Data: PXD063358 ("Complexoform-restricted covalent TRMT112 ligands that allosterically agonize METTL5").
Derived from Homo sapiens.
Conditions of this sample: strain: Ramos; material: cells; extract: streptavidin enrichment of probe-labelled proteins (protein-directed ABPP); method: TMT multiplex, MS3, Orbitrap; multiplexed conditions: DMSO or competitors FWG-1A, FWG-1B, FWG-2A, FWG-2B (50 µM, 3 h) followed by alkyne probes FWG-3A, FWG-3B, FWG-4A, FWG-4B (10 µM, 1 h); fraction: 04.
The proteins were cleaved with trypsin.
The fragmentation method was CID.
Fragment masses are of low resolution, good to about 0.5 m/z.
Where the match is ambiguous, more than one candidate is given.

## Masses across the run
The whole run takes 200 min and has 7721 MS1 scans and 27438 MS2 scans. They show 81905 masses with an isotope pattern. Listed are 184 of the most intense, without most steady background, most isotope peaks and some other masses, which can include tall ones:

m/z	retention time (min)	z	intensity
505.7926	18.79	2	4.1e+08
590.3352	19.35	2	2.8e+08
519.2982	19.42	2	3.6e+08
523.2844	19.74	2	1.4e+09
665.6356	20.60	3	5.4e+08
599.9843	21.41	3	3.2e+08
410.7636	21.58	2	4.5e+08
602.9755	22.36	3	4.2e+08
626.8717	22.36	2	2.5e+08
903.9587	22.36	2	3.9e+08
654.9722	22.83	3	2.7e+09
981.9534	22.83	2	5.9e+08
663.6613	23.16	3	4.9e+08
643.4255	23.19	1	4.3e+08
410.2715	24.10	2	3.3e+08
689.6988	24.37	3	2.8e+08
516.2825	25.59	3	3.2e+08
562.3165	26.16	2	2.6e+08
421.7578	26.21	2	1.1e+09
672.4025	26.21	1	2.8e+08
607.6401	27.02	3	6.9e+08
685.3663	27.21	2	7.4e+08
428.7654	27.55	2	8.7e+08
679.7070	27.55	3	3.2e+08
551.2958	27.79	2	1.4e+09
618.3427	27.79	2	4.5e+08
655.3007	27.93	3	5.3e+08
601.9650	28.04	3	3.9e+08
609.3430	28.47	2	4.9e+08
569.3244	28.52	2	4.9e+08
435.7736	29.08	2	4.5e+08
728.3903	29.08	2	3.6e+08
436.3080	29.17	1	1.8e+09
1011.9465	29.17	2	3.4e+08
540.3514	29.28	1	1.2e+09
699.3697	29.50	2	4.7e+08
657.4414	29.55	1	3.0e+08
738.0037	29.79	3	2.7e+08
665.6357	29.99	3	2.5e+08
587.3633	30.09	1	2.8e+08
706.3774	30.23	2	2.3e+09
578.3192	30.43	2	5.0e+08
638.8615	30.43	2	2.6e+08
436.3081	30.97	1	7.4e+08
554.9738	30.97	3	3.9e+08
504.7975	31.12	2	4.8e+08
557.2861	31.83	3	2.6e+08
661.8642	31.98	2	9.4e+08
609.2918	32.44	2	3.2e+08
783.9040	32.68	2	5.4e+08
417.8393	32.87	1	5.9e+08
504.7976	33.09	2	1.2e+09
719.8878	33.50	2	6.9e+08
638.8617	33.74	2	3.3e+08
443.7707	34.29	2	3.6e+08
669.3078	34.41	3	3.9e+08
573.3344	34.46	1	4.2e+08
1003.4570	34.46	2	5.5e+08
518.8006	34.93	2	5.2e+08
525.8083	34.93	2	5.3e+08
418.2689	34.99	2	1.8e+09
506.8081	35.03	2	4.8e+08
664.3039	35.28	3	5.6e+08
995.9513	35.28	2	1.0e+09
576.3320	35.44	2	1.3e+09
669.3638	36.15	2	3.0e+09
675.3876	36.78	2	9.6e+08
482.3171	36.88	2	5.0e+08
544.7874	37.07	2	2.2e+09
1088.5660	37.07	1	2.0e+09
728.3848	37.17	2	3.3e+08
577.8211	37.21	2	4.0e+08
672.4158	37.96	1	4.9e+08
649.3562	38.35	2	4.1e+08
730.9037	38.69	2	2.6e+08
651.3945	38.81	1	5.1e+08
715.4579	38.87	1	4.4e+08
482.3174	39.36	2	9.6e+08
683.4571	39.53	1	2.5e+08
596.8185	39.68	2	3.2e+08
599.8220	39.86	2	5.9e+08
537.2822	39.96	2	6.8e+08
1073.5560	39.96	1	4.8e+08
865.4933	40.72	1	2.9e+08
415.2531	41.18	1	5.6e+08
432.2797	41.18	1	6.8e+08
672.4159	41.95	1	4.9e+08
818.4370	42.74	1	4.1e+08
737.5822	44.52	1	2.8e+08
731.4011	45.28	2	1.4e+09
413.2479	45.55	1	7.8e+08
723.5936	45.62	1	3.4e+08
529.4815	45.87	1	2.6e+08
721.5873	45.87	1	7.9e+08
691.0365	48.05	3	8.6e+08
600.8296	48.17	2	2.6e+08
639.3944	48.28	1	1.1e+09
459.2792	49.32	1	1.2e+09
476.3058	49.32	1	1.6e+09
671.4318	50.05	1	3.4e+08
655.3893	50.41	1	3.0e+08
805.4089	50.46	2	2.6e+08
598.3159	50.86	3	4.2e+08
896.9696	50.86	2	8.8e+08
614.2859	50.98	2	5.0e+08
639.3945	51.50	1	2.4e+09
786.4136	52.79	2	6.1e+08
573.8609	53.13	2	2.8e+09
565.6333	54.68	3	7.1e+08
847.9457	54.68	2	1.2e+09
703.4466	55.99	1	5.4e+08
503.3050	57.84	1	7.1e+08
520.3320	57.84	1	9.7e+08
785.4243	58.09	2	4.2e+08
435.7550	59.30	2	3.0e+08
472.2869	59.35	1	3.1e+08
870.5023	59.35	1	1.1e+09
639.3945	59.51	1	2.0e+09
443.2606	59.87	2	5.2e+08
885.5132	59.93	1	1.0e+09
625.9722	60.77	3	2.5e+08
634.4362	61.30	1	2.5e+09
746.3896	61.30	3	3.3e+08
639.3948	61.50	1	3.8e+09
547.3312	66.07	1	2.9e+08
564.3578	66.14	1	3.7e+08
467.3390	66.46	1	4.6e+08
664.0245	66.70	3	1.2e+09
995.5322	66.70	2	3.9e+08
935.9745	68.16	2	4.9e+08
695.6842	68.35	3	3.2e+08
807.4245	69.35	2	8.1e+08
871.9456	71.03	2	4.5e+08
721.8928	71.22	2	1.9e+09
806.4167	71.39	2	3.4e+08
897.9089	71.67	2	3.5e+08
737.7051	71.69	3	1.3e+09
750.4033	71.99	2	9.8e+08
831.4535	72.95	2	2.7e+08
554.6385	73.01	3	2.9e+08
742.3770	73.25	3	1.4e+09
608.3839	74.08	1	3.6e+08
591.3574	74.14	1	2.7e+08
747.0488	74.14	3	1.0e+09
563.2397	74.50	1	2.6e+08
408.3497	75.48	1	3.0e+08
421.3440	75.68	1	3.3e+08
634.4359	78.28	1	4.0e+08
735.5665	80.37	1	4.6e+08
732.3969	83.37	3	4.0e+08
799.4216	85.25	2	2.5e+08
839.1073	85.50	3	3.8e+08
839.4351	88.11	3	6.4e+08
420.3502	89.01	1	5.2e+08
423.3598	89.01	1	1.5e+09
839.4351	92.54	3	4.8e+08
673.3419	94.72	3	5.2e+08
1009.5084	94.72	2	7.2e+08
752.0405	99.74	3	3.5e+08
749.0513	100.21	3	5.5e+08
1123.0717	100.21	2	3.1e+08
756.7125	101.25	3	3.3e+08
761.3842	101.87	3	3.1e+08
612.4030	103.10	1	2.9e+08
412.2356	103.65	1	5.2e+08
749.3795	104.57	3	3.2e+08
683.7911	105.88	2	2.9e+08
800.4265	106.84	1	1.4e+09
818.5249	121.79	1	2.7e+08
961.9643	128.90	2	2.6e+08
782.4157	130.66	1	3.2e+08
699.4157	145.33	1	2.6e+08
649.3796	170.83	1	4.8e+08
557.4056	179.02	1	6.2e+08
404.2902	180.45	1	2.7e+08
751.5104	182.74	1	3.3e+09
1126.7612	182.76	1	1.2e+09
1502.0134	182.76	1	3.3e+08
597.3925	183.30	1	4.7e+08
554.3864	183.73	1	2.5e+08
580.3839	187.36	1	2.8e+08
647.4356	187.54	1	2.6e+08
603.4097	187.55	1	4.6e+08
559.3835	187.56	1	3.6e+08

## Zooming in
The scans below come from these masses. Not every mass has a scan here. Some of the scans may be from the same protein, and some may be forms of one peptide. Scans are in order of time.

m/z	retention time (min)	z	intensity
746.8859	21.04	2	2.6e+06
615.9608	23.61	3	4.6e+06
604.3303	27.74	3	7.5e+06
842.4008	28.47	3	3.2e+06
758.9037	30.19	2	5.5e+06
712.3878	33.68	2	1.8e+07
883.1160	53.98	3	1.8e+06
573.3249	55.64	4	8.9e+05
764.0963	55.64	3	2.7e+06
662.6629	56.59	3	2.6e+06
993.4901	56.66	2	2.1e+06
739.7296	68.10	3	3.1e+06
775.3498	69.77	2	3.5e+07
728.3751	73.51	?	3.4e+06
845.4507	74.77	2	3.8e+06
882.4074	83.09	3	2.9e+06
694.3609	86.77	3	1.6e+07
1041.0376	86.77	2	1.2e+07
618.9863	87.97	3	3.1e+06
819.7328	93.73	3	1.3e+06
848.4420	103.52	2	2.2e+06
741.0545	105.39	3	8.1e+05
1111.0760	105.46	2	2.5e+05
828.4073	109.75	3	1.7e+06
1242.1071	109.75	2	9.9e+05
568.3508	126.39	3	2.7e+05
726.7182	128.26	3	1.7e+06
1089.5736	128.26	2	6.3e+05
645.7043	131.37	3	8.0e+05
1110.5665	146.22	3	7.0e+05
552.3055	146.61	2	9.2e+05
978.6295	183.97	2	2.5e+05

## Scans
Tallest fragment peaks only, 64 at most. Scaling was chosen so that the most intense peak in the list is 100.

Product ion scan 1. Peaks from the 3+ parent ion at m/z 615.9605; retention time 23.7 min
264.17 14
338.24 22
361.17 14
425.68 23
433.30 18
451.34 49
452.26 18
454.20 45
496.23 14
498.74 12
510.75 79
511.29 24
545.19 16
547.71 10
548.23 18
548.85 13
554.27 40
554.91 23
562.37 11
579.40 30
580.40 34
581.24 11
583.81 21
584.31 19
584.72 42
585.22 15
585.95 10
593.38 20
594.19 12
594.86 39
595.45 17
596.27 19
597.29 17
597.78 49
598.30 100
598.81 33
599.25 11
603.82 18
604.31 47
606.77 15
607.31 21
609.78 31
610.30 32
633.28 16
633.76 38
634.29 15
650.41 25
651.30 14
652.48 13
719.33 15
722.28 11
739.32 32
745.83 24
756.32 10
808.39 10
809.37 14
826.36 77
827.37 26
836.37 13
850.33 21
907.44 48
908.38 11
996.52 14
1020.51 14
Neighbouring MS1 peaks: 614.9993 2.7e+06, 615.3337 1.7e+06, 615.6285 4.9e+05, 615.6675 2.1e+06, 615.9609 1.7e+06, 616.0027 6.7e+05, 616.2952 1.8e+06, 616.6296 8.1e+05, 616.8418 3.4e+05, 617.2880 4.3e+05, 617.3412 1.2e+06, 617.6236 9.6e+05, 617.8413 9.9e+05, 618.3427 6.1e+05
Fragment annotation: 338.24 y2 +YR, 496.23 y4 +SA, 610.30 y5 +N, 739.32 y6 +E, 826.36 y7 +S, 996.52 y9 +GL, 498.74 y9^2, 433.30 b1 +(+304.21)-Q, 593.38 b2 +C(+57.02), 850.33 b4 +QE, 907.44 b5 +G, 1020.51 b6 +L, 510.75 b6^2, 554.27 b7^2 +S, 719.33 b10^2 +ENS, 836.37 b12^2 +AY, 722.28 y6-NH3, 809.37 y7-NH3, 745.83 b11-H2O^2, 827.37 y7 13C, 908.38 b5 13C
Peptide call: (+304.21)-QC(+57.02)QEGLSENSAYR - 0.99
Protein: YY1-associated protein 1 (YY1AP1, Q9H869)

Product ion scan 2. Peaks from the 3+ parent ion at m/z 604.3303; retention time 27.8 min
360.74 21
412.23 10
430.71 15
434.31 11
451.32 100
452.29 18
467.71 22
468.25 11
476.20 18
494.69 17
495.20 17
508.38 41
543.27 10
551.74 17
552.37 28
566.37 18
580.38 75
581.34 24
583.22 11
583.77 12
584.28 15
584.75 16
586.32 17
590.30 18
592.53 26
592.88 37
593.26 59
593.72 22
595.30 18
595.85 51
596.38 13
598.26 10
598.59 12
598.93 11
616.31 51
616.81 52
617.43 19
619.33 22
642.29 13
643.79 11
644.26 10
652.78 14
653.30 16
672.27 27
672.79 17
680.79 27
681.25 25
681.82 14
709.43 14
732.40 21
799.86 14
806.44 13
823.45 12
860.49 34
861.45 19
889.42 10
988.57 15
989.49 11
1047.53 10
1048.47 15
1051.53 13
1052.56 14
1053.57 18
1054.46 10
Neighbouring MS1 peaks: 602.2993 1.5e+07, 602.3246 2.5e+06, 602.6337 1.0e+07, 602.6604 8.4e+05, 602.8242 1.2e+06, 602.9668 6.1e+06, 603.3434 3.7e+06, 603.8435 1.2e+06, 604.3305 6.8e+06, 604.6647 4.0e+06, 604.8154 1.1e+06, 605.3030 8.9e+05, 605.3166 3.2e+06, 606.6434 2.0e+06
Fragment annotation: 451.32 y1 +K(+304.21), 580.38 y2 +E, 709.43 y3 +E, 823.45 y4 +N, 476.20 y5^2 +Q, 619.33 b3 +(+304.21)-EAN, 732.40 b4 +L, 860.49 b5 +Q, 430.71 b5^2, 988.57 b6 +Q, 494.69 b6^2, 551.74 b7^2 +N, 616.81 b8^2 +E, 806.44 y4-NH3, 434.31 b1 or y1-NH3, 598.59 precursor-H2O^3, 452.29 y1 13C, 581.34 y2 13C, 861.45 b5 13C, 989.49 b6 13C
Peptide call: (+304.21)-EANLQQNEEK(+304.21) - 0.99
Protein: Serine/threonine-protein phosphatase 4 regulatory subunit 2 (PPP4R2, Q9NY27)

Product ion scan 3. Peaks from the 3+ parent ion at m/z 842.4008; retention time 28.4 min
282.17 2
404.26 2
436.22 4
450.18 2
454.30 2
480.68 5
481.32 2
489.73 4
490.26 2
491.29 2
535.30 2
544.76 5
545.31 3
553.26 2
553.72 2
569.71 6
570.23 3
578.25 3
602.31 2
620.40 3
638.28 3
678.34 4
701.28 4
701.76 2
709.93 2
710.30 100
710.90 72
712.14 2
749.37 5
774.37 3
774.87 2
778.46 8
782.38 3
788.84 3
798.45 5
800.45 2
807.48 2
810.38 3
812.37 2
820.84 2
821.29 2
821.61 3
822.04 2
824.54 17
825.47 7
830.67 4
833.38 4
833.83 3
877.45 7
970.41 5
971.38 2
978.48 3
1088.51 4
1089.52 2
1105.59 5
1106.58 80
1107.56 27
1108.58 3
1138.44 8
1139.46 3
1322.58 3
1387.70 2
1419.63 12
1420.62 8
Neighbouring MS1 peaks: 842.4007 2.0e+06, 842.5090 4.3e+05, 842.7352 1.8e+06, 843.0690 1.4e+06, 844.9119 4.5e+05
Fragment annotation: 450.18 y4, 638.28 y6 +ST, 970.41 y10, 1138.44 y12 +PA, 569.71 y12^2, 1322.58 y14 +PS, 1419.63 y15 +P, 710.30 y15^2, 774.37 y16^2 +Q, 824.54 y17^2 +T, 404.26 b1 +(+304.21)-V, 491.29 b2 +S, 620.40 b3 +E, 749.37 b4 +E, 877.45 b5 +Q, 978.48 b6 +T, 1106.58 b7 +Q, 1387.70 b10 +PPS, 778.46 b12^2 +PA, 1088.51 b7-H2O, 833.38 b14-H2O^2, 971.38 y10 13C, 1107.56 b7 13C, 1139.46 y12 13C, 1420.62 y15 13C
Peptide call: (+304.21)-VSEEQTQPPSPAGAGM(+15.99)STAM(+15.99)GR - 0.99
Protein: Gamma-interferon-inducible protein 16 (IFI16, Q16666)

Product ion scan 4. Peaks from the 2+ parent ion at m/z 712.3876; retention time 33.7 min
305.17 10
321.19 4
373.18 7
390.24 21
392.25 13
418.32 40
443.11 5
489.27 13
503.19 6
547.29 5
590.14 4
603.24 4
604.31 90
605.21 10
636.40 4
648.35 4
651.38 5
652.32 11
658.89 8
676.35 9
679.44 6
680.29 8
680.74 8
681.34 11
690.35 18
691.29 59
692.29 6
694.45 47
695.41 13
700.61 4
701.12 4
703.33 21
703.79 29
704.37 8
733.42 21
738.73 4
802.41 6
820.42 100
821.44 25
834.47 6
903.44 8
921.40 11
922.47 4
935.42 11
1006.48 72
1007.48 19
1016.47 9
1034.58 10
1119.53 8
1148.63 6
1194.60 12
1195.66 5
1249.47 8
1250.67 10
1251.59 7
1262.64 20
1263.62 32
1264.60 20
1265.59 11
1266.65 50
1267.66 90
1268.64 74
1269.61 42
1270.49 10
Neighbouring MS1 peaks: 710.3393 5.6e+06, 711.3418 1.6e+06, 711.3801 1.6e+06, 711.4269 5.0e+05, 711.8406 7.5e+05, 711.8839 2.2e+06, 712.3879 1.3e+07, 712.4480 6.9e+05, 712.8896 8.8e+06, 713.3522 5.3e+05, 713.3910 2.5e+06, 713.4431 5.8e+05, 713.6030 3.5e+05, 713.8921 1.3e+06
Fragment annotation: 390.24 y3 +NTR, 503.19 y4 +I, 691.29 y6 +TS, 820.42 y7 +E, 935.42 y8 +D, 1006.48 y9 +A, 418.32 b1 +(+304.21)-I, 489.27 b2 +A, 604.31 b3 +D, 733.42 b4 +E, 834.47 b5 +T, 921.40 b6 +S, 1034.58 b7 +I, 1148.63 b8 +N, 373.18 y3-NH3, 802.41 y7-H2O, 903.44 b6-H2O, 1016.47 b7-H2O, 703.33 precursor-H2O^2, 605.21 b3 13C, 692.29 y6 13C, 821.44 y7 13C, 922.47 b6 13C, 1007.48 y9 13C
Peptide call: (+304.21)-IADETSINTR - 0.99
Protein: Coiled-coil domain-containing protein R3HCC1L (R3HCC1L, Q7Z5L2)

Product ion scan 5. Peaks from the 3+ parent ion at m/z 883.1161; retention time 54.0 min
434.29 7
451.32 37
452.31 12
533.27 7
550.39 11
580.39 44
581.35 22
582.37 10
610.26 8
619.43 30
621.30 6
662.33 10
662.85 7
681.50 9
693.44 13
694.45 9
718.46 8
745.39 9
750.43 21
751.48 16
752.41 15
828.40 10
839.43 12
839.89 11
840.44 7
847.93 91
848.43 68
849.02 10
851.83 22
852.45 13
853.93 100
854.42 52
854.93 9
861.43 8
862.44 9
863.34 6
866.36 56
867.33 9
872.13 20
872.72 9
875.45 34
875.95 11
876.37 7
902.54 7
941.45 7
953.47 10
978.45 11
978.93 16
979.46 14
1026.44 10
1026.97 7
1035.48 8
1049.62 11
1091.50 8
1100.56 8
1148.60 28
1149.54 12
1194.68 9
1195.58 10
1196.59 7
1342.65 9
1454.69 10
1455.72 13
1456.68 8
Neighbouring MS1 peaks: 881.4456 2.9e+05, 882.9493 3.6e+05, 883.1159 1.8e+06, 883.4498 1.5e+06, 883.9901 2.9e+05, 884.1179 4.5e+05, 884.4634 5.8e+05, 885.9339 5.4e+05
Fragment annotation: 451.32 y1 +K(+304.21), 580.39 y2 +E, 693.44 y3 +L, 750.43 y4 +G, 1194.68 y8, 848.43 y13^2, 434.29 b1 +(+304.21)-E, 533.27 b2 +V, 828.40 b13^2, 978.45 b16^2 +DQG, 861.43 y5-NH3, 839.43 y13-H2O^2, 718.46 b11-H2O^2, 452.31 y1 13C, 581.35 y2 13C
Peptide call: (+304.21)-EVGNM(+15.99)TGTTEINSDQGLEK(+304.21) - 0.98
Protein: YY1-associated protein 1 (YY1AP1, Q9H869)

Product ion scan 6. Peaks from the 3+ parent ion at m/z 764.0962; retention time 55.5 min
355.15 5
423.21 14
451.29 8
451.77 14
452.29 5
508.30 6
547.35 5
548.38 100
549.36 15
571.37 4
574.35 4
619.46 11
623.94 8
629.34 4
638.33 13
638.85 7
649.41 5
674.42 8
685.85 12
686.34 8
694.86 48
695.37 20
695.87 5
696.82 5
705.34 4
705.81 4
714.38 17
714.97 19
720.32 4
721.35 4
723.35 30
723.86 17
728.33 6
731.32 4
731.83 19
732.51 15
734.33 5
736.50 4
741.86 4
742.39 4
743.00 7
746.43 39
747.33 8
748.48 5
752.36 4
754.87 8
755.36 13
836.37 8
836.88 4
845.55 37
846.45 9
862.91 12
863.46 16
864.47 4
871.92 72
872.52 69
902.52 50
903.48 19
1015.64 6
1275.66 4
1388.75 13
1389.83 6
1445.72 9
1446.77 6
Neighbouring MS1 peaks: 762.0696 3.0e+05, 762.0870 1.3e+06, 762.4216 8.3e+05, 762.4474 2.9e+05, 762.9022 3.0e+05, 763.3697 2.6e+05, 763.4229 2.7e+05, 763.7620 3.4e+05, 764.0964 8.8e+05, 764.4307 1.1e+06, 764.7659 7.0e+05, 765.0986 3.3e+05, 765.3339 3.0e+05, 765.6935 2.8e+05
Fragment annotation: 451.29 y1 +K(+304.21), 548.38 y2 +P, 619.46 y3 +A, 845.55 y5 +PE, 902.52 y6 +G, 451.77 y6^2, 1015.64 y7 +I, 508.30 y7^2, 734.33 b4, 863.46 b5 +E, 1275.66 b9, 638.33 b9^2, 1388.75 b10 +I, 694.86 b10^2, 1445.72 b11 +G, 723.35 b11^2, 836.37 b13^2 +PE, 871.92 b14^2 +A, 629.34 b9-H2O^2, 685.85 b10-H2O^2, 862.91 b14-H2O^2, 423.21 y5^2 or b5-H2O^2, 714.38 y11^2 or b11-H2O^2, 549.36 y2 13C, 864.47 b5 13C, 903.48 y6 13C, 1389.83 b10 13C, 1446.77 b11 13C
Peptide call: TK(+304.21)AEEPSDLIGPEAPK(+304.21) - 0.99
Protein: NF-kappa-B-activating protein (NKAP, Q8N5F7)

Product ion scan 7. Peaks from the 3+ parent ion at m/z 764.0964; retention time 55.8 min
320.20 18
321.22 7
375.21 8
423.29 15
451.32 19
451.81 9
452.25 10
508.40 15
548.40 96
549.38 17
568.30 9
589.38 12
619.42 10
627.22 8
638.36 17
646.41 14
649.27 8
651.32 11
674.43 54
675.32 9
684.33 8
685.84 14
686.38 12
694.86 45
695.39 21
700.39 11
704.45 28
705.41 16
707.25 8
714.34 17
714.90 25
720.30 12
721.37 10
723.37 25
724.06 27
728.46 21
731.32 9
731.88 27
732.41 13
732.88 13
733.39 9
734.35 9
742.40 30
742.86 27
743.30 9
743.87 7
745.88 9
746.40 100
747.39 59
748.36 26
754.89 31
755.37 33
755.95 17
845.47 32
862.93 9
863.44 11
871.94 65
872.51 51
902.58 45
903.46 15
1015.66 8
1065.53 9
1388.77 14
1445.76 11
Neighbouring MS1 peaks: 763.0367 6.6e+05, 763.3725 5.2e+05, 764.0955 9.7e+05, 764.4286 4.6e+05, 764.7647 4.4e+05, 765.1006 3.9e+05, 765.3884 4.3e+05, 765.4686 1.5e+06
The same precursor as scan 6 and at about the same time. Recurring here: scan 6's y1, y2, y3, y5, y6, y6^2, y7 and y7^2.
Fragment annotation: 451.32 y1 +K(+304.21), 548.40 y2 +P, 619.42 y3 +A, 845.47 y5 +PE, 902.58 y6 +G, 451.81 y6^2, 1015.66 y7 +I, 508.40 y7^2, 734.35 b4, 863.44 b5 +E, 638.36 b9^2, 1388.77 b10 +I, 694.86 b10^2, 1445.76 b11 +G, 723.37 b11^2, 871.94 b14^2 +PEA, 685.84 b10-H2O^2, 862.93 b14-H2O^2, 423.29 y5^2 or b5-H2O^2, 714.34 y11^2 or b11-H2O^2, 549.38 y2 13C, 903.46 y6 13C
Peptide call: TK(+304.21)AEEPSDLIGPEAPK(+304.21) - 0.99
Protein: NF-kappa-B-activating protein (NKAP, Q8N5F7)

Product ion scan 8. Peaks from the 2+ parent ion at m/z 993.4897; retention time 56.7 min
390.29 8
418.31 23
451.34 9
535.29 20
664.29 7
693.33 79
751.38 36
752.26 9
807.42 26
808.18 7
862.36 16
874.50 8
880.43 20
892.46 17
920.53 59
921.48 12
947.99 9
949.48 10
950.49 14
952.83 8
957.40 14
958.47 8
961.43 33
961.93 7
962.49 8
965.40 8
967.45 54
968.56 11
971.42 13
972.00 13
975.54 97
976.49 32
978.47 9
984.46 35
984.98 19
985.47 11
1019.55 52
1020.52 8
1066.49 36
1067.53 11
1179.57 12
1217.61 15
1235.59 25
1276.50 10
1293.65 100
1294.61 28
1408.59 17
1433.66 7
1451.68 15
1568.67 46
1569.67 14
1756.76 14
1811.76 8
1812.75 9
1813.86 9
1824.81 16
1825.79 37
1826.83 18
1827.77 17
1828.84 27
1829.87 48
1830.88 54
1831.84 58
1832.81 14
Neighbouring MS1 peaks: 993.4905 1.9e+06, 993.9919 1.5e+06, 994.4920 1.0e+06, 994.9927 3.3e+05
Fragment annotation: 535.29 y5, 664.29 y6 +E, 751.38 y7 +S, 880.43 y8 +E, 967.45 y9 +S, 1066.49 y10 +V, 1179.57 y11 +I, 1293.65 y12 +N, 1408.59 y13 +D, 1568.67 y14 +C(+57.02), 418.31 b1 +(+304.21)-L, 693.33 b3 +C(+57.02)D, 807.42 b4 +N, 920.53 b5 +I, 1019.55 b6 +V, 1235.59 b8 +SE, 1451.68 b10 +SE, 1811.76 b14, 862.36 y8-H2O, 949.48 y9-H2O, 950.49 y9-NH3, 1217.61 b8-H2O, 1433.66 b10-H2O, 390.29 a1, 892.46 a5, 984.46 precursor-H2O^2, 752.26 y7 13C, 921.48 b5 13C, 968.56 y9 13C, 1020.52 b6 13C, 1067.53 y10 13C, 1294.61 y12 13C, 1569.67 y14 13C, 1812.75 b14 13C
Peptide call: (+304.21)-LC(+57.02)DNIVSESESTTAR - 0.99
Protein: A-kinase anchor protein 13 (AKAP13, Q12802)

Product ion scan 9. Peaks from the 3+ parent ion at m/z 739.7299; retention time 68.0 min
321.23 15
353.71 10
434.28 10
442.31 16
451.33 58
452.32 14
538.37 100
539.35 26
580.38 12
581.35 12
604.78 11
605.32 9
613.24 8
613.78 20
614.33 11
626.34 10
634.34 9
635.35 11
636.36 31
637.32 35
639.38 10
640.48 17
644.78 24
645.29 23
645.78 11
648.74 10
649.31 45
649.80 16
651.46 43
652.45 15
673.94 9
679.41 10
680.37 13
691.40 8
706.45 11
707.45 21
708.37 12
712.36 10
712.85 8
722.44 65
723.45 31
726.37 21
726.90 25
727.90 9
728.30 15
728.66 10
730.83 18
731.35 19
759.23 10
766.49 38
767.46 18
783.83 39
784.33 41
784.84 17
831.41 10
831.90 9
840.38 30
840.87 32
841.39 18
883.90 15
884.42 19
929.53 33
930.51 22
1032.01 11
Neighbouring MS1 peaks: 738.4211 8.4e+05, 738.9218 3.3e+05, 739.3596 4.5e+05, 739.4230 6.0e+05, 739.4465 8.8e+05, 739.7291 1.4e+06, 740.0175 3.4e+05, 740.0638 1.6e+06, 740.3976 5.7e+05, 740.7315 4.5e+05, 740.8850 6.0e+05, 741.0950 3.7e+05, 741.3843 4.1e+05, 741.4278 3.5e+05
Fragment annotation: 451.33 y1 +K(+304.21), 538.37 y2 +S, 651.46 y3 +L, 766.49 y4 +D, 929.53 y5 +Y, 691.40 b3 +EK(+304.21)E, 644.78 b8^2, 726.37 b9^2 +Y, 784.33 b10^2 +D, 840.87 b11^2 +L, 884.42 b12^2 +S, 434.28 y1-NH3, 452.32 y1 13C, 539.35 y2 13C, 652.45 y3 13C, 767.46 y4 13C, 930.51 y5 13C
Peptide call: EK(+304.21)EPEEELYDLSK(+304.21) - 0.98
Protein: Fermitin family homolog 3 (FERMT3, Q86UX7)

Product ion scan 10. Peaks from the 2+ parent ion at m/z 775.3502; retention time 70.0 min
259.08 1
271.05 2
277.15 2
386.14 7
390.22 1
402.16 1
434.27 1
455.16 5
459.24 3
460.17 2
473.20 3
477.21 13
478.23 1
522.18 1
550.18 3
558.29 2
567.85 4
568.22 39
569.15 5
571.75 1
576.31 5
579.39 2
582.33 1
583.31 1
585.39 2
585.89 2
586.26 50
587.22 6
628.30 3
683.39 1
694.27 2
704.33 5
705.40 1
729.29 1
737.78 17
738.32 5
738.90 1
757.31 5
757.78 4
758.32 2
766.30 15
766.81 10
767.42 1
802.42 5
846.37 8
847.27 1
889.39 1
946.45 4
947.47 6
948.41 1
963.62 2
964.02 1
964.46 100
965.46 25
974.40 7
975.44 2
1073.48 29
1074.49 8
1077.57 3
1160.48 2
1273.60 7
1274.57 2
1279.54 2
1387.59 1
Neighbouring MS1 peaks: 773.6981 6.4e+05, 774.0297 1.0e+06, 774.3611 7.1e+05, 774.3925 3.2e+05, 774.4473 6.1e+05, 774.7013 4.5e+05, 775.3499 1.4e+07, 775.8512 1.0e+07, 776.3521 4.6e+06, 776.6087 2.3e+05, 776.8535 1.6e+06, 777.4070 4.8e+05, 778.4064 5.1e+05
Fragment annotation: -
Peptide call: none found

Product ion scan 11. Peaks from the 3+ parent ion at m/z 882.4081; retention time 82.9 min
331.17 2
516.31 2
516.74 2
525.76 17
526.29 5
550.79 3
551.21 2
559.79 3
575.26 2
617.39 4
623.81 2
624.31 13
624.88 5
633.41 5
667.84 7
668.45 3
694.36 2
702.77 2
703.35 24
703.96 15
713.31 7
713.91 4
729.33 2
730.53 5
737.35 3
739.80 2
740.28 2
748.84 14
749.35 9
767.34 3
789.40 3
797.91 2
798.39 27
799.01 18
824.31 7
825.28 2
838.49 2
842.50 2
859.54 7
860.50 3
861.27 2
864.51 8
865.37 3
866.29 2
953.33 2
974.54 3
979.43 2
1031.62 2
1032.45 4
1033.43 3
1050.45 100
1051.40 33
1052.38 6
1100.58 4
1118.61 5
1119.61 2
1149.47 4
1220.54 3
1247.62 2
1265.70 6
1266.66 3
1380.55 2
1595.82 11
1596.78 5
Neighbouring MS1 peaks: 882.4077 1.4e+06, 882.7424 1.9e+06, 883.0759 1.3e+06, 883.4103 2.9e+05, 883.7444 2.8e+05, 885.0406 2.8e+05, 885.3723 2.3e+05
Fragment annotation: 551.21 y4, 767.34 y6 +SE, 824.31 y7 +G, 953.33 y8 +E, 1050.45 y9 +P, 525.76 y9^2, 1149.47 y10 +V, 1220.54 y11 +A, 1380.55 y12 +C(+57.02), 617.39 b3 +(+304.21)-ALQ, 730.53 b4 +L, 859.54 b5 +E, 974.54 b6 +D, 1031.62 b7 +G, 1118.61 b8 +S, 1265.70 b9 +F, 748.84 b11^2 +C(+57.02)A, 1595.82 b12 +V, 798.39 b12^2, 1032.45 y9-H2O, 1100.58 b8-H2O, 1247.62 b9-H2O, 624.31 b9-H2O^2, 789.40 b12-H2O^2, 825.28 y7 13C, 860.50 b5 13C, 1051.40 y9 13C, 1119.61 b8 13C, 1266.66 b9 13C, 1596.78 b12 13C
Peptide call: (+304.21)-ALQLEDGSFC(+57.02)AVPEGSENDM(+15.99)R - 0.99
Protein: Geranylgeranyl transferase type-1 subunit beta (PGGT1B, P53609)

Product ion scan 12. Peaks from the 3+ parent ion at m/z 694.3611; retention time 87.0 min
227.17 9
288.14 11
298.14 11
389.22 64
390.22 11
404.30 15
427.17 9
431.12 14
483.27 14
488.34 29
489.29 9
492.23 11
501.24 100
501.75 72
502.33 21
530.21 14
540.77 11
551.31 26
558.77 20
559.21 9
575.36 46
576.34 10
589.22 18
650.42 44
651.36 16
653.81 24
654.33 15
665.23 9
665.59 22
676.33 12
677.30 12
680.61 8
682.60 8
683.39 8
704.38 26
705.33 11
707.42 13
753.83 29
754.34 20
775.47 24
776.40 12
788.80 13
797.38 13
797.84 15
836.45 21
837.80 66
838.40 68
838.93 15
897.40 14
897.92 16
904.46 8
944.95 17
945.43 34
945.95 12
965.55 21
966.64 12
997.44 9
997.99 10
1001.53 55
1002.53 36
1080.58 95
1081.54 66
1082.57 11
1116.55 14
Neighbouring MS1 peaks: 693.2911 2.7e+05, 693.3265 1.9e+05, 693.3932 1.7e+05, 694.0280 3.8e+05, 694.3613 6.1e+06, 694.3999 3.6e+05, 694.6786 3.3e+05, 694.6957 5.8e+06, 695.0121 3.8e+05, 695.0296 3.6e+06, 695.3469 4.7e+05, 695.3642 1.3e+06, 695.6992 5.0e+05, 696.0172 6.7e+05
Fragment annotation: 389.22 y3 +TLR, 488.34 y4 +V, 575.36 y5 +S, 704.38 y6 +E, 775.47 y7 +A, 904.46 y8 +E, 1001.53 y9 +P, 501.24 y9^2, 1116.55 y10 +D, 558.77 y10^2, 404.30 b1 +(+304.21)-V, 551.31 b2 +F, 650.42 b3 +V, 707.42 b4 +G, 836.45 b5 +E, 965.55 b6 +E, 1080.58 b7 +D, 589.22 b8^2 +P, 653.81 b9^2 +E, 753.83 b11^2 +AE, 797.84 b12^2 +S, 897.92 b14^2 +VT, 944.95 b15-H2O^2, 288.14 y2 or y5^2, 390.22 y3 13C, 489.29 y4 13C, 576.34 y5 13C, 651.36 b3 13C, 705.33 y6 13C, 776.40 y7 13C, 966.64 b6 13C, 1002.53 y9 13C, 1081.54 b7 13C
Peptide call: (+304.21)-VFVGEEDPEAESVTLR - 0.99
Protein: Fermitin family homolog 3 (FERMT3, Q86UX7)

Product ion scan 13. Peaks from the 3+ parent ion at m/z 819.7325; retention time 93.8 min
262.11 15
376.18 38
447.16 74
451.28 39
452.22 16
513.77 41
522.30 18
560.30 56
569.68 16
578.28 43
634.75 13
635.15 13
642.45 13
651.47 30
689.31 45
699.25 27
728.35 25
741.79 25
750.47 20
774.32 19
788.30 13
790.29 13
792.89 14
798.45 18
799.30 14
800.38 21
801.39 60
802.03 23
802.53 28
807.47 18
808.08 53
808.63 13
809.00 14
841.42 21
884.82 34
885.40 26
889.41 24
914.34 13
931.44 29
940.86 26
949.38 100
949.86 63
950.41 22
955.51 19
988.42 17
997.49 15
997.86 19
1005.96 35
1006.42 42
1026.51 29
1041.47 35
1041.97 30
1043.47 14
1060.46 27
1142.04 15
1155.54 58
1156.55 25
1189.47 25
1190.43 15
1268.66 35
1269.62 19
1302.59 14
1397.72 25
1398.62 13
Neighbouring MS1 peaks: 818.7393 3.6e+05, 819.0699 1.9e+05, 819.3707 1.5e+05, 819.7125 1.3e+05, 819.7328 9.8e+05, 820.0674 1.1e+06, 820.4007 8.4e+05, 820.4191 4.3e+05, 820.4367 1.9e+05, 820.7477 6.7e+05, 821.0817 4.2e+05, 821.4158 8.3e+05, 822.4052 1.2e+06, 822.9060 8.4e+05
Fragment annotation: 262.11 y2 +SR, 376.18 y3 +N, 447.16 y4 +A, 560.30 y5 +L, 689.31 y6 +E, 931.44 y8 +NQ, 1060.46 y9 +E, 1189.47 y10 +E, 1302.59 y11 +L, 728.35 b3 +(+304.21)-FEM(+15.99), 841.42 b4 +L, 955.51 b5 +N, 1026.51 b6 +A, 513.77 b6^2, 1155.54 b7 +E, 578.28 b7^2, 1268.66 b8 +L, 1397.72 b9 +E, 699.25 b9^2, 884.82 b12^2 +ENQ, 949.38 b13^2 +E, 1006.42 b14^2 +L, 1041.47 b15^2 +A, 1142.04 b17^2 +NS, 1043.47 y9-NH3, 1156.55 b7 13C, 1190.43 y10 13C, 1269.62 b8 13C, 1398.62 b9 13C
Peptide call: (+304.21)-FEM(+15.99)LNAELEENQELANSR - 0.99
Protein: E3 ubiquitin-protein ligase BRE1B (RNF40, O75150)

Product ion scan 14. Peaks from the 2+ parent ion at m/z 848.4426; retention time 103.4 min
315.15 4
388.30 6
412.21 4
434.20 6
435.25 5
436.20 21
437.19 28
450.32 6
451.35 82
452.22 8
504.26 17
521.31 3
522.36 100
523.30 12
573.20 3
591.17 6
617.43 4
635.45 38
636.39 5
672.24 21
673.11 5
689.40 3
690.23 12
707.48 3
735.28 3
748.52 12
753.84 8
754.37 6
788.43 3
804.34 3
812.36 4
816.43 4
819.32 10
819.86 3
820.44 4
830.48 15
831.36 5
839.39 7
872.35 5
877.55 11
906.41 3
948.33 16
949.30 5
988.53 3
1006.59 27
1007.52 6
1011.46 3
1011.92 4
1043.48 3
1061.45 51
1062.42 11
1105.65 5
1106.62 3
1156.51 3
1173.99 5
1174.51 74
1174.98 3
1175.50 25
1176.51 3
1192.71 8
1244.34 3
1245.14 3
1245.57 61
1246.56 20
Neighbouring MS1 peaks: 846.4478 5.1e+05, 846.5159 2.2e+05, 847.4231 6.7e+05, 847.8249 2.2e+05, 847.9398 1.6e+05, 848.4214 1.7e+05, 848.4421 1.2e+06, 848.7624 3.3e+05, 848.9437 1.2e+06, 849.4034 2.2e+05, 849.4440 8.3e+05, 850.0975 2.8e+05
Fragment annotation: 451.35 y1 +K(+304.21), 522.36 y2 +A, 635.45 y3 +L, 748.52 y4 +L, 877.55 y5 +E, 1006.59 y6 +E, 1105.65 y7 +V, 1192.71 y8 +S, 689.40 y10^2 +GQ, 753.84 y11^2 +E, 591.17 b5, 690.23 b6 +V, 819.32 b7 +E, 948.33 b8 +E, 1061.45 b9 +L, 1174.51 b10 +L, 1245.57 b11 +A, 434.20 y1-NH3, 617.43 y3-H2O, 988.53 y6-H2O, 573.20 b5-H2O, 672.24 b6-H2O, 1043.48 b9-H2O, 1156.51 b10-H2O, 839.39 precursor-H2O^2, 452.22 y1 13C, 523.30 y2 13C, 636.39 y3 13C, 673.11 b6-H2O 13C, 949.30 b8 13C, 1007.52 y6 13C, 1062.42 b9 13C, 1106.62 y7 13C, 1246.56 b11 13C
Peptide call: (+42.01)-M(+15.99)EGQSVEELLAK(+304.21) - 0.99
Protein: Ribosome biogenesis regulatory protein homolog (RRS1, Q15050)

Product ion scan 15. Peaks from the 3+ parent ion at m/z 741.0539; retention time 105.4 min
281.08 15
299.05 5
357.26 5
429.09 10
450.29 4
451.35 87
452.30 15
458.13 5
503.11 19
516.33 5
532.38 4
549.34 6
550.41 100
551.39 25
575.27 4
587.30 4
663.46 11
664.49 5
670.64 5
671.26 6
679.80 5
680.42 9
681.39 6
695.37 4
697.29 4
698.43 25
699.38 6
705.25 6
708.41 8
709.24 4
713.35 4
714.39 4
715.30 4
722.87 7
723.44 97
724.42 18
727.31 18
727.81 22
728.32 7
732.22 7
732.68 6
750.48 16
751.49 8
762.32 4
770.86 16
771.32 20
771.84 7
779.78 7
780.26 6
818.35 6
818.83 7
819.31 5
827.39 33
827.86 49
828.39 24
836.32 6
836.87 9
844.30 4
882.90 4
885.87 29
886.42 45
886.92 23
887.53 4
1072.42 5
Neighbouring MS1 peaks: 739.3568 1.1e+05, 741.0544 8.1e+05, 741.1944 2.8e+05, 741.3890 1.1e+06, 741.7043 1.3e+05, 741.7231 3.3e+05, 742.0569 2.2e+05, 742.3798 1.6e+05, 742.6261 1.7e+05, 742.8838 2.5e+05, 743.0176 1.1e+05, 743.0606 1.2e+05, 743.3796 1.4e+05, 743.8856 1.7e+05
Fragment annotation: 451.35 y1 +K(+304.21), 550.41 y2 +V, 663.46 y3 +L, 750.48 y4 +S, 458.13 b4, 587.30 b5 +E, 844.30 b7 +QE, 1072.42 b9 +DL, 679.80 b12^2 +AQS, 836.87 b15^2 +LSL, 886.42 b16^2 +V, 532.38 y2-H2O, 697.29 b6-H2O, 727.31 b13-H2O^2, 770.86 b14-H2O^2, 827.39 b15-H2O^2 or b7-NH3, 452.30 y1 13C, 551.39 y2 13C, 664.49 y3 13C, 751.49 y4 13C
Peptide call: DNEVEQEDLAQSLSLVK(+304.21) - 0.99
Protein: A-kinase anchor protein 13 (AKAP13, Q12802)

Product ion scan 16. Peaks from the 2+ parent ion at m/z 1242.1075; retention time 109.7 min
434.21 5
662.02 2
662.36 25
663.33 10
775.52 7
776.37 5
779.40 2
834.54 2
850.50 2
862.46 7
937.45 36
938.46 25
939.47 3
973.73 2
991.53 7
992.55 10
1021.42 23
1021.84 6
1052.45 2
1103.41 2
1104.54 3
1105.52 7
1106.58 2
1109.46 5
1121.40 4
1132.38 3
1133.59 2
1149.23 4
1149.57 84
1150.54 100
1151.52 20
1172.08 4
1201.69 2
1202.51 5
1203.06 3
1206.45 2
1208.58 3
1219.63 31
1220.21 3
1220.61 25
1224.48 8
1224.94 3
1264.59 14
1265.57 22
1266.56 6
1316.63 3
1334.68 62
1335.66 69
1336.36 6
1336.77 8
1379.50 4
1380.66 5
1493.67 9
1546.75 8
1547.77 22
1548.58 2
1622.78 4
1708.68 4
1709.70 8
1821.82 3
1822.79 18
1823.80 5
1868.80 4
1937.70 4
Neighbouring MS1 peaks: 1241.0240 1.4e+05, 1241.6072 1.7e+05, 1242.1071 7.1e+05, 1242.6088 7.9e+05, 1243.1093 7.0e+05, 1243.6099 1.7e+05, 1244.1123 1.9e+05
Fragment annotation: 779.40 y6, 850.50 y7 +A, 937.45 y8 +S, 1052.45 y9 +D, 1149.57 y10 +P, 1264.59 y11 +D, 1379.50 y12 +D, 1708.68 y15 +SEL, 1821.82 y16 +L, 434.21 b1 +(+304.21)-E, 662.36 b3 +LD, 775.52 b4 +L, 862.46 b5 +S, 991.53 b6 +E, 1104.54 b7 +L, 1219.63 b8 +D, 1334.68 b9 +D, 1546.75 b11 +PD, 1201.69 b8-H2O, 1316.63 b9-H2O, 834.54 a5, 663.33 b3 13C, 938.46 y8 13C
Peptide call: (+304.21)-ELDLSELDDPDSAYLQEAR - 0.99
Protein: Death domain-associated protein 6 (DAXX, Q9UER7)

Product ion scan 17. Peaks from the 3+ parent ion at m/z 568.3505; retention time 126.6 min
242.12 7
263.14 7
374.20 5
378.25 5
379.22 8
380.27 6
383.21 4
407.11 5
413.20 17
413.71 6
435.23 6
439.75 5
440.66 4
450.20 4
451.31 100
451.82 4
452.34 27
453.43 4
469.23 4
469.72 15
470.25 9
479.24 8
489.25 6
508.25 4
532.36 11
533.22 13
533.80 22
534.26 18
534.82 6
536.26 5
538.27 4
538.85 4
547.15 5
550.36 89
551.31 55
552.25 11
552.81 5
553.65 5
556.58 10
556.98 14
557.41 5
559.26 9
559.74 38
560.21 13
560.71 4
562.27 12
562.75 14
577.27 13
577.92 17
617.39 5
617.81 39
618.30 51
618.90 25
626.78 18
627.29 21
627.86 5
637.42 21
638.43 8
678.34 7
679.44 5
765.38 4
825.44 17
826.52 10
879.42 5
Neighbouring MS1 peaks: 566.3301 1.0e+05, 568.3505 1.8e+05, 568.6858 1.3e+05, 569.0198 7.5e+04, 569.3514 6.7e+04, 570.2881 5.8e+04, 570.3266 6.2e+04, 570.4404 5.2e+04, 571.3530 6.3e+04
Fragment annotation: 451.31 y1 +K(+304.21), 550.36 y2 +V, 637.42 y3 +S, 765.38 y4 +Q, 383.21 y4^2, 439.75 y5^2 +L, 678.34 b3 +(+304.21)-FLL, 825.44 b4 +M(+15.99), 413.20 b4^2, 469.72 b5^2 +L, 533.80 b6^2 +Q, 577.27 b7^2 +S, 532.36 y2-H2O, 617.81 b8-H2O^2, 626.78 b8^2 or y8^2, 638.43 y3 13C, 826.52 b4 13C
Peptide call: (+304.21)-FLLM(+15.99)LQSVK(+304.21) - 0.99
Protein: N-alpha-acetyltransferase 15, NatA auxiliary subunit (NAA15, Q9BXJ9) (or a close relative)

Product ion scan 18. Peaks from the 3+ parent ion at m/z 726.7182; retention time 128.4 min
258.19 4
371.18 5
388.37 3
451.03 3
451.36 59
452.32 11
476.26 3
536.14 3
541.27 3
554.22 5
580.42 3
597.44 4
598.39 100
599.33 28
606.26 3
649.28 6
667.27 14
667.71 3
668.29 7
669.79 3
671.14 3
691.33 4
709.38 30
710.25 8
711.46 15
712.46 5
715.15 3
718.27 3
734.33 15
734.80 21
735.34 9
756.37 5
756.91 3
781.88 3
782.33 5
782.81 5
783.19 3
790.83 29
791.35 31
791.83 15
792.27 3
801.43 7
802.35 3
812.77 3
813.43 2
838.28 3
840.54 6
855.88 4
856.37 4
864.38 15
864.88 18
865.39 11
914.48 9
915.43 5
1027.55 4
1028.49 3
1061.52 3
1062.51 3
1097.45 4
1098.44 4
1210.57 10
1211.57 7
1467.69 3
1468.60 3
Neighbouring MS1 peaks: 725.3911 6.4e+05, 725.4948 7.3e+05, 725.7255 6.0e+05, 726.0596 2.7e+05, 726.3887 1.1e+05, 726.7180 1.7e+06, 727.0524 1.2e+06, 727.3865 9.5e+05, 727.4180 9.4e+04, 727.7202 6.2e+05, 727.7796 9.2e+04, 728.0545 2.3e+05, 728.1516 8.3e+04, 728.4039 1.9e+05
Fragment annotation: 451.36 y1 +K(+304.21), 598.39 y2 +F, 711.46 y3 +L, 840.54 y4 +E, 756.37 y11^2, 554.22 b5, 667.27 b6 +I, 838.28 b8 +GN, 1097.45 b11 +STA, 1210.57 b12 +I, 669.79 b13^2 +Q, 1467.69 b14 +E, 734.80 b14^2, 791.35 b15^2 +L, 864.88 b16^2 +F, 580.42 y2-H2O, 536.14 b5-H2O, 649.28 b6-H2O, 781.88 b15-H2O^2, 452.32 y1 13C, 599.33 y2 13C, 712.46 y3 13C, 1098.44 b11 13C, 1211.57 b12 13C, 1468.60 b14 13C
Peptide call: MSSTFIGNSTAIQELFK(+304.21) - 0.99
Protein: Tubulin beta-3 chain (TUBB3, Q13509)

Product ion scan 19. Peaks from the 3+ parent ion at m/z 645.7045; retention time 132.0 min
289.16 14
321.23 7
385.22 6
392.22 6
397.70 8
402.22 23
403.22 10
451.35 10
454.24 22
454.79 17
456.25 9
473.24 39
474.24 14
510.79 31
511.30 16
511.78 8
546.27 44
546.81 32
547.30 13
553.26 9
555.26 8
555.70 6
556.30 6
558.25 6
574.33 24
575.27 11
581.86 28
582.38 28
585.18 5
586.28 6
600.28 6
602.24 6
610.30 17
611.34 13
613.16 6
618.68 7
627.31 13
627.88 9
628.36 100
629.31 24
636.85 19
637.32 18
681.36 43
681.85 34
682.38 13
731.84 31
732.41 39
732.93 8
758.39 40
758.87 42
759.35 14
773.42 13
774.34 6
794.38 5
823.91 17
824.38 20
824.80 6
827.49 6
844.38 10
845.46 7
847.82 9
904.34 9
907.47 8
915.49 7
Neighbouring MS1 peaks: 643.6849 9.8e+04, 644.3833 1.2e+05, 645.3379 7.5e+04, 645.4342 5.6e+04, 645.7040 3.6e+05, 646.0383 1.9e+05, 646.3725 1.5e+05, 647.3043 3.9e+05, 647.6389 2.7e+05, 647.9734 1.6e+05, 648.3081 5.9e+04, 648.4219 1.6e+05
Fragment annotation: 289.16 y2 +NR, 402.22 y3 +L, 473.24 y4 +A, 574.33 y5 +T, 773.42 y7 +QA, 844.38 y8 +A, 915.49 y9 +A, 392.22 b1 +(+304.21)-S, 794.38 b5, 907.47 b6 +L, 546.27 b8^2 +IA, 581.86 b9^2 +A, 681.36 b11^2 +QA, 732.41 b12^2 +T, 823.91 b14^2 +AL, 385.22 y3-NH3, 456.25 y4-NH3, 627.31 y6-H2O, 758.39 b13-H2O^2, 511.30 a2, 474.24 y4 13C, 575.27 y5 13C, 774.34 y7 13C, 845.46 y8 13C
Peptide call: (+304.21)-SM(+15.99)LAALIAAQATALNR - 0.99
Protein: Isoform 2 of Ribonucleoprotein PTB-binding 1 (RAVER1, Q8IY67-2) (or a close relative)

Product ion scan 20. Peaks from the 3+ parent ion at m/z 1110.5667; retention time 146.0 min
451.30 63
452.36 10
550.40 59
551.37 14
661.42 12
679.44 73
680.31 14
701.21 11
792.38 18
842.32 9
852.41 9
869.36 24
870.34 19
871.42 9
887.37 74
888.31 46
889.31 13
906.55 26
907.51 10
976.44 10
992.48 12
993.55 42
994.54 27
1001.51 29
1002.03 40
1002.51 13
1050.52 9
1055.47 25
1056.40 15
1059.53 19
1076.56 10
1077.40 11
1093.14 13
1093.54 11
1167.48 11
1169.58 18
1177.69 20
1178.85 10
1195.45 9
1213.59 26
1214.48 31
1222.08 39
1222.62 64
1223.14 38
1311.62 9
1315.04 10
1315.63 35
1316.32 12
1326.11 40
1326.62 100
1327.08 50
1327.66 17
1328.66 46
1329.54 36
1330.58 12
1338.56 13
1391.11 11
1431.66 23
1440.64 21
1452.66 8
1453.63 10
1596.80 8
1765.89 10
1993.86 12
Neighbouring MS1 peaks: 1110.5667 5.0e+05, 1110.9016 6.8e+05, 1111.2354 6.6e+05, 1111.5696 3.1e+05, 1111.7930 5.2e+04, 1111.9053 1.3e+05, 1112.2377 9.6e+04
Fragment annotation: 451.30 y1 +K(+304.21), 550.40 y2 +V, 679.44 y3 +E, 792.38 y4 +L, 906.55 y5 +N, 993.55 y6 +S, 1177.69 y8 +AL, 1002.03 y16^2, 1059.53 y17^2 +D, 1222.62 y21^2, 1315.63 y23^2 +GE, 701.21 b7, 887.37 b9 +GE, 1055.47 b11 +PA, 1213.59 b13 +GT, 1328.66 b14 +D, 1077.40 b22^2, 1326.62 b27^2, 1391.11 b28^2 +E, 1440.64 b29^2 +V, 661.42 y3-H2O, 869.36 b9-H2O, 1195.45 b13-H2O, 1311.62 b14-NH3, 1050.52 y17-NH3^2 or y17-H2O^2, 452.36 y1 13C, 551.37 y2 13C, 680.31 y3 13C, 888.31 b9 13C, 907.51 y5 13C, 994.54 y6 13C, 1056.40 b11 13C, 1178.85 y8 13C, 1329.54 b14 13C
Peptide call: LSQSGEVGEPAGTDPGLDDLDVALSNLEVK(+304.21) - 0.90
Protein: Fermitin family homolog 3 (FERMT3, Q86UX7)

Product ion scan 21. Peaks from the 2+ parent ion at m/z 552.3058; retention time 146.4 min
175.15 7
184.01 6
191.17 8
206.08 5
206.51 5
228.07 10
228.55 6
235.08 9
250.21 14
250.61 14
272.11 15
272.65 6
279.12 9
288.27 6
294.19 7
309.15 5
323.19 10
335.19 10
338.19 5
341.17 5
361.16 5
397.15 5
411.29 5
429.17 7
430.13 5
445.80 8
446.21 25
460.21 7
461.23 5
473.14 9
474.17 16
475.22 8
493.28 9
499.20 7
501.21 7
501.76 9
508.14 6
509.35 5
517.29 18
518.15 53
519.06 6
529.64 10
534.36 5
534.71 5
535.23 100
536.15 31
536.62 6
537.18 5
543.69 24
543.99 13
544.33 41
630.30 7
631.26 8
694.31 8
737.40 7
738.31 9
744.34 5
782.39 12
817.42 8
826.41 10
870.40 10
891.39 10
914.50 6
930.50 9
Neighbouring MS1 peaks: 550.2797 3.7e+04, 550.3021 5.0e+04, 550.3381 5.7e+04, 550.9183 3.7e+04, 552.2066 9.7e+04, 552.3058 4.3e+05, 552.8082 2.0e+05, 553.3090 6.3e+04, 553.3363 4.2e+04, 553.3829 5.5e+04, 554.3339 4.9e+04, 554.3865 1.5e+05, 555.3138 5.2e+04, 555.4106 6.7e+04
Fragment annotation: -
Peptide call: unidentified

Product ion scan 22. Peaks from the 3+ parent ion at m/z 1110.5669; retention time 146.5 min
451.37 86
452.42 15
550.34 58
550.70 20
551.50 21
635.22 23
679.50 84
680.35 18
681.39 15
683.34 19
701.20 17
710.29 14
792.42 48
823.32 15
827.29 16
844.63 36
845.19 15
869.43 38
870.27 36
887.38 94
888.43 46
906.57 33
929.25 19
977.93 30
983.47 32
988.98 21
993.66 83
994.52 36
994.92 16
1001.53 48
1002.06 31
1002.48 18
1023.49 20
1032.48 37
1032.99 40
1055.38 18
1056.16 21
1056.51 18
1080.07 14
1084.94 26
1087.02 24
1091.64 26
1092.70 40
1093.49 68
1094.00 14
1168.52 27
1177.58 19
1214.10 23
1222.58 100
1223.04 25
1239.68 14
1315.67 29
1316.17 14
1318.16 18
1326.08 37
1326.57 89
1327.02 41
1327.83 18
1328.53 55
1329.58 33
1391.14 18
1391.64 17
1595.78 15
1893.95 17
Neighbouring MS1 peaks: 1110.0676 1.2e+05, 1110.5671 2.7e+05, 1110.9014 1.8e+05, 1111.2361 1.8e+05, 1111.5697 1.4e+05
The same precursor as scan 20. Shared peaks include scan 20's y2, y3, y4, y5, y6, y8, y21^2 and y23^2.
Fragment annotation: 451.37 y1 +K(+304.21), 550.34 y2 +V, 679.50 y3 +E, 792.42 y4 +L, 906.57 y5 +N, 993.66 y6 +S, 1177.58 y8 +AL, 1391.64 y10 +DV, 1001.53 y16^2, 1222.58 y21^2, 1315.67 y23^2 +GE, 701.20 b7, 887.38 b9 +GE, 1055.38 b11 +PA, 1328.53 b14 +GTD, 1595.78 b17 +PGL, 1326.57 b27^2, 1391.14 b28^2 +E, 683.34 b7-H2O, 869.43 b9-H2O, 452.42 y1 13C, 680.35 y3 13C, 888.43 b9 13C, 994.52 y6 13C, 1329.58 b14 13C
Peptide call: LSQSGEVGEPAGTDPGLDDLDVALSNLEVK(+304.21) - 0.90
Protein: Fermitin family homolog 3 (FERMT3, Q86UX7)

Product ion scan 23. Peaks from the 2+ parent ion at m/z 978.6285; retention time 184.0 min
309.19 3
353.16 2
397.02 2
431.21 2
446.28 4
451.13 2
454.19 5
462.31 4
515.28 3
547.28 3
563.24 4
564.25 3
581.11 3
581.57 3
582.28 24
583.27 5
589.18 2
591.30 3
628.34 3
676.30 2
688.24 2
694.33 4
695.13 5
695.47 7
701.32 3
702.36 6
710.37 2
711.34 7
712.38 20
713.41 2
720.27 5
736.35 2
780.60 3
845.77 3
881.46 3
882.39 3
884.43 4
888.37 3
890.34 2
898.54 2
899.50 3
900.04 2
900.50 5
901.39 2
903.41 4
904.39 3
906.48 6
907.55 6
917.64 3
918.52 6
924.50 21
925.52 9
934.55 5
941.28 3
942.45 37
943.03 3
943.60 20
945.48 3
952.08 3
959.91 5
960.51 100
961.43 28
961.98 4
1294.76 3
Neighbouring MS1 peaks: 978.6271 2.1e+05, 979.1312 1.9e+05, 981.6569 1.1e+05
Fragment annotation: -
Peptide call: not identified

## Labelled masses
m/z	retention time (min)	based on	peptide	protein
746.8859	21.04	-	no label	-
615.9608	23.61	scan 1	(+304.21)-QC(+57.02)QEGLSENSAYR	YY1AP1
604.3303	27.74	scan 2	(+304.21)-EANLQQNEEK(+304.21)	PPP4R2
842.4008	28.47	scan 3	(+304.21)-VSEEQTQPPSPAGAGM(+15.99)STAM(+15.99)GR	IFI16
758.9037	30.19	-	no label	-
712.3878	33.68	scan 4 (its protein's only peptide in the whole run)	(+304.21)-IADETSINTR	R3HCC1L (rests on one peptide)
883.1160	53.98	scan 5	(+304.21)-EVGNM(+15.99)TGTTEINSDQGLEK(+304.21)	YY1AP1
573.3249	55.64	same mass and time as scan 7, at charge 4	TK(+304.21)AEEPSDLIGPEAPK(+304.21)	NKAP
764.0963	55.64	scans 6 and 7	TK(+304.21)AEEPSDLIGPEAPK(+304.21)	NKAP
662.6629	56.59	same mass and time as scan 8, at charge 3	(+304.21)-LC(+57.02)DNIVSESESTTAR	AKAP13
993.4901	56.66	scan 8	(+304.21)-LC(+57.02)DNIVSESESTTAR	AKAP13
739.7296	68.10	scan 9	EK(+304.21)EPEEELYDLSK(+304.21)	FERMT3
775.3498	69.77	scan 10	no label	-
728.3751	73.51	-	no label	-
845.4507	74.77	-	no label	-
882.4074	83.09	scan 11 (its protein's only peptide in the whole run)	(+304.21)-ALQLEDGSFC(+57.02)AVPEGSENDM(+15.99)R	PGGT1B (rests on one peptide)
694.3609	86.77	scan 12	(+304.21)-VFVGEEDPEAESVTLR	FERMT3
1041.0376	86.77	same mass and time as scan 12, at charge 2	(+304.21)-VFVGEEDPEAESVTLR	FERMT3
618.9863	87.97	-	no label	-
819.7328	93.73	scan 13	(+304.21)-FEM(+15.99)LNAELEENQELANSR	RNF40
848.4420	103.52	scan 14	(+42.01)-M(+15.99)EGQSVEELLAK(+304.21)	RRS1
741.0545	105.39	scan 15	DNEVEQEDLAQSLSLVK(+304.21)	AKAP13
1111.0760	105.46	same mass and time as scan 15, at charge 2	DNEVEQEDLAQSLSLVK(+304.21)	AKAP13
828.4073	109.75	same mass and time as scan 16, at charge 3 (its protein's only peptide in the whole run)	(+304.21)-ELDLSELDDPDSAYLQEAR	DAXX (rests on one peptide)
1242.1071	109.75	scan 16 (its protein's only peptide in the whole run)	(+304.21)-ELDLSELDDPDSAYLQEAR	DAXX (rests on one peptide)
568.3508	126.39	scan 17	(+304.21)-FLLM(+15.99)LQSVK(+304.21)	NAA15 (or a close relative)
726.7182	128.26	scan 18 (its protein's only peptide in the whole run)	MSSTFIGNSTAIQELFK(+304.21)	TUBB3 (rests on one peptide)
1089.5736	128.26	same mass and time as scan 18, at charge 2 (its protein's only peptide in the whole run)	MSSTFIGNSTAIQELFK(+304.21)	TUBB3 (rests on one peptide)
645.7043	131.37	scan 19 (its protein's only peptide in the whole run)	(+304.21)-SM(+15.99)LAALIAAQATALNR	RAVER1 (or a close relative) (rests on one peptide)
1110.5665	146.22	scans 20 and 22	LSQSGEVGEPAGTDPGLDDLDVALSNLEVK(+304.21)	FERMT3
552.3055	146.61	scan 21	no label	-
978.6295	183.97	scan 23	no label	-

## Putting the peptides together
- Scans 1 and 5: 2 peptides of YY1-associated protein 1 (YY1AP1, Q9H869). These scans cover residues 397-415 and 733-745 of its 796 residues.
- Scans 8 and 15: 2 peptides of A-kinase anchor protein 13 (AKAP13, Q12802). These scans cover residues 682-696 and 2166-2182 of its 2813 residues.
- Scans 9, 12, 20 and 22: 3 peptides of Fermitin family homolog 3 (FERMT3, Q86UX7). These scans cover residues 20-35, 154-166 and 304-333 of its 667 residues.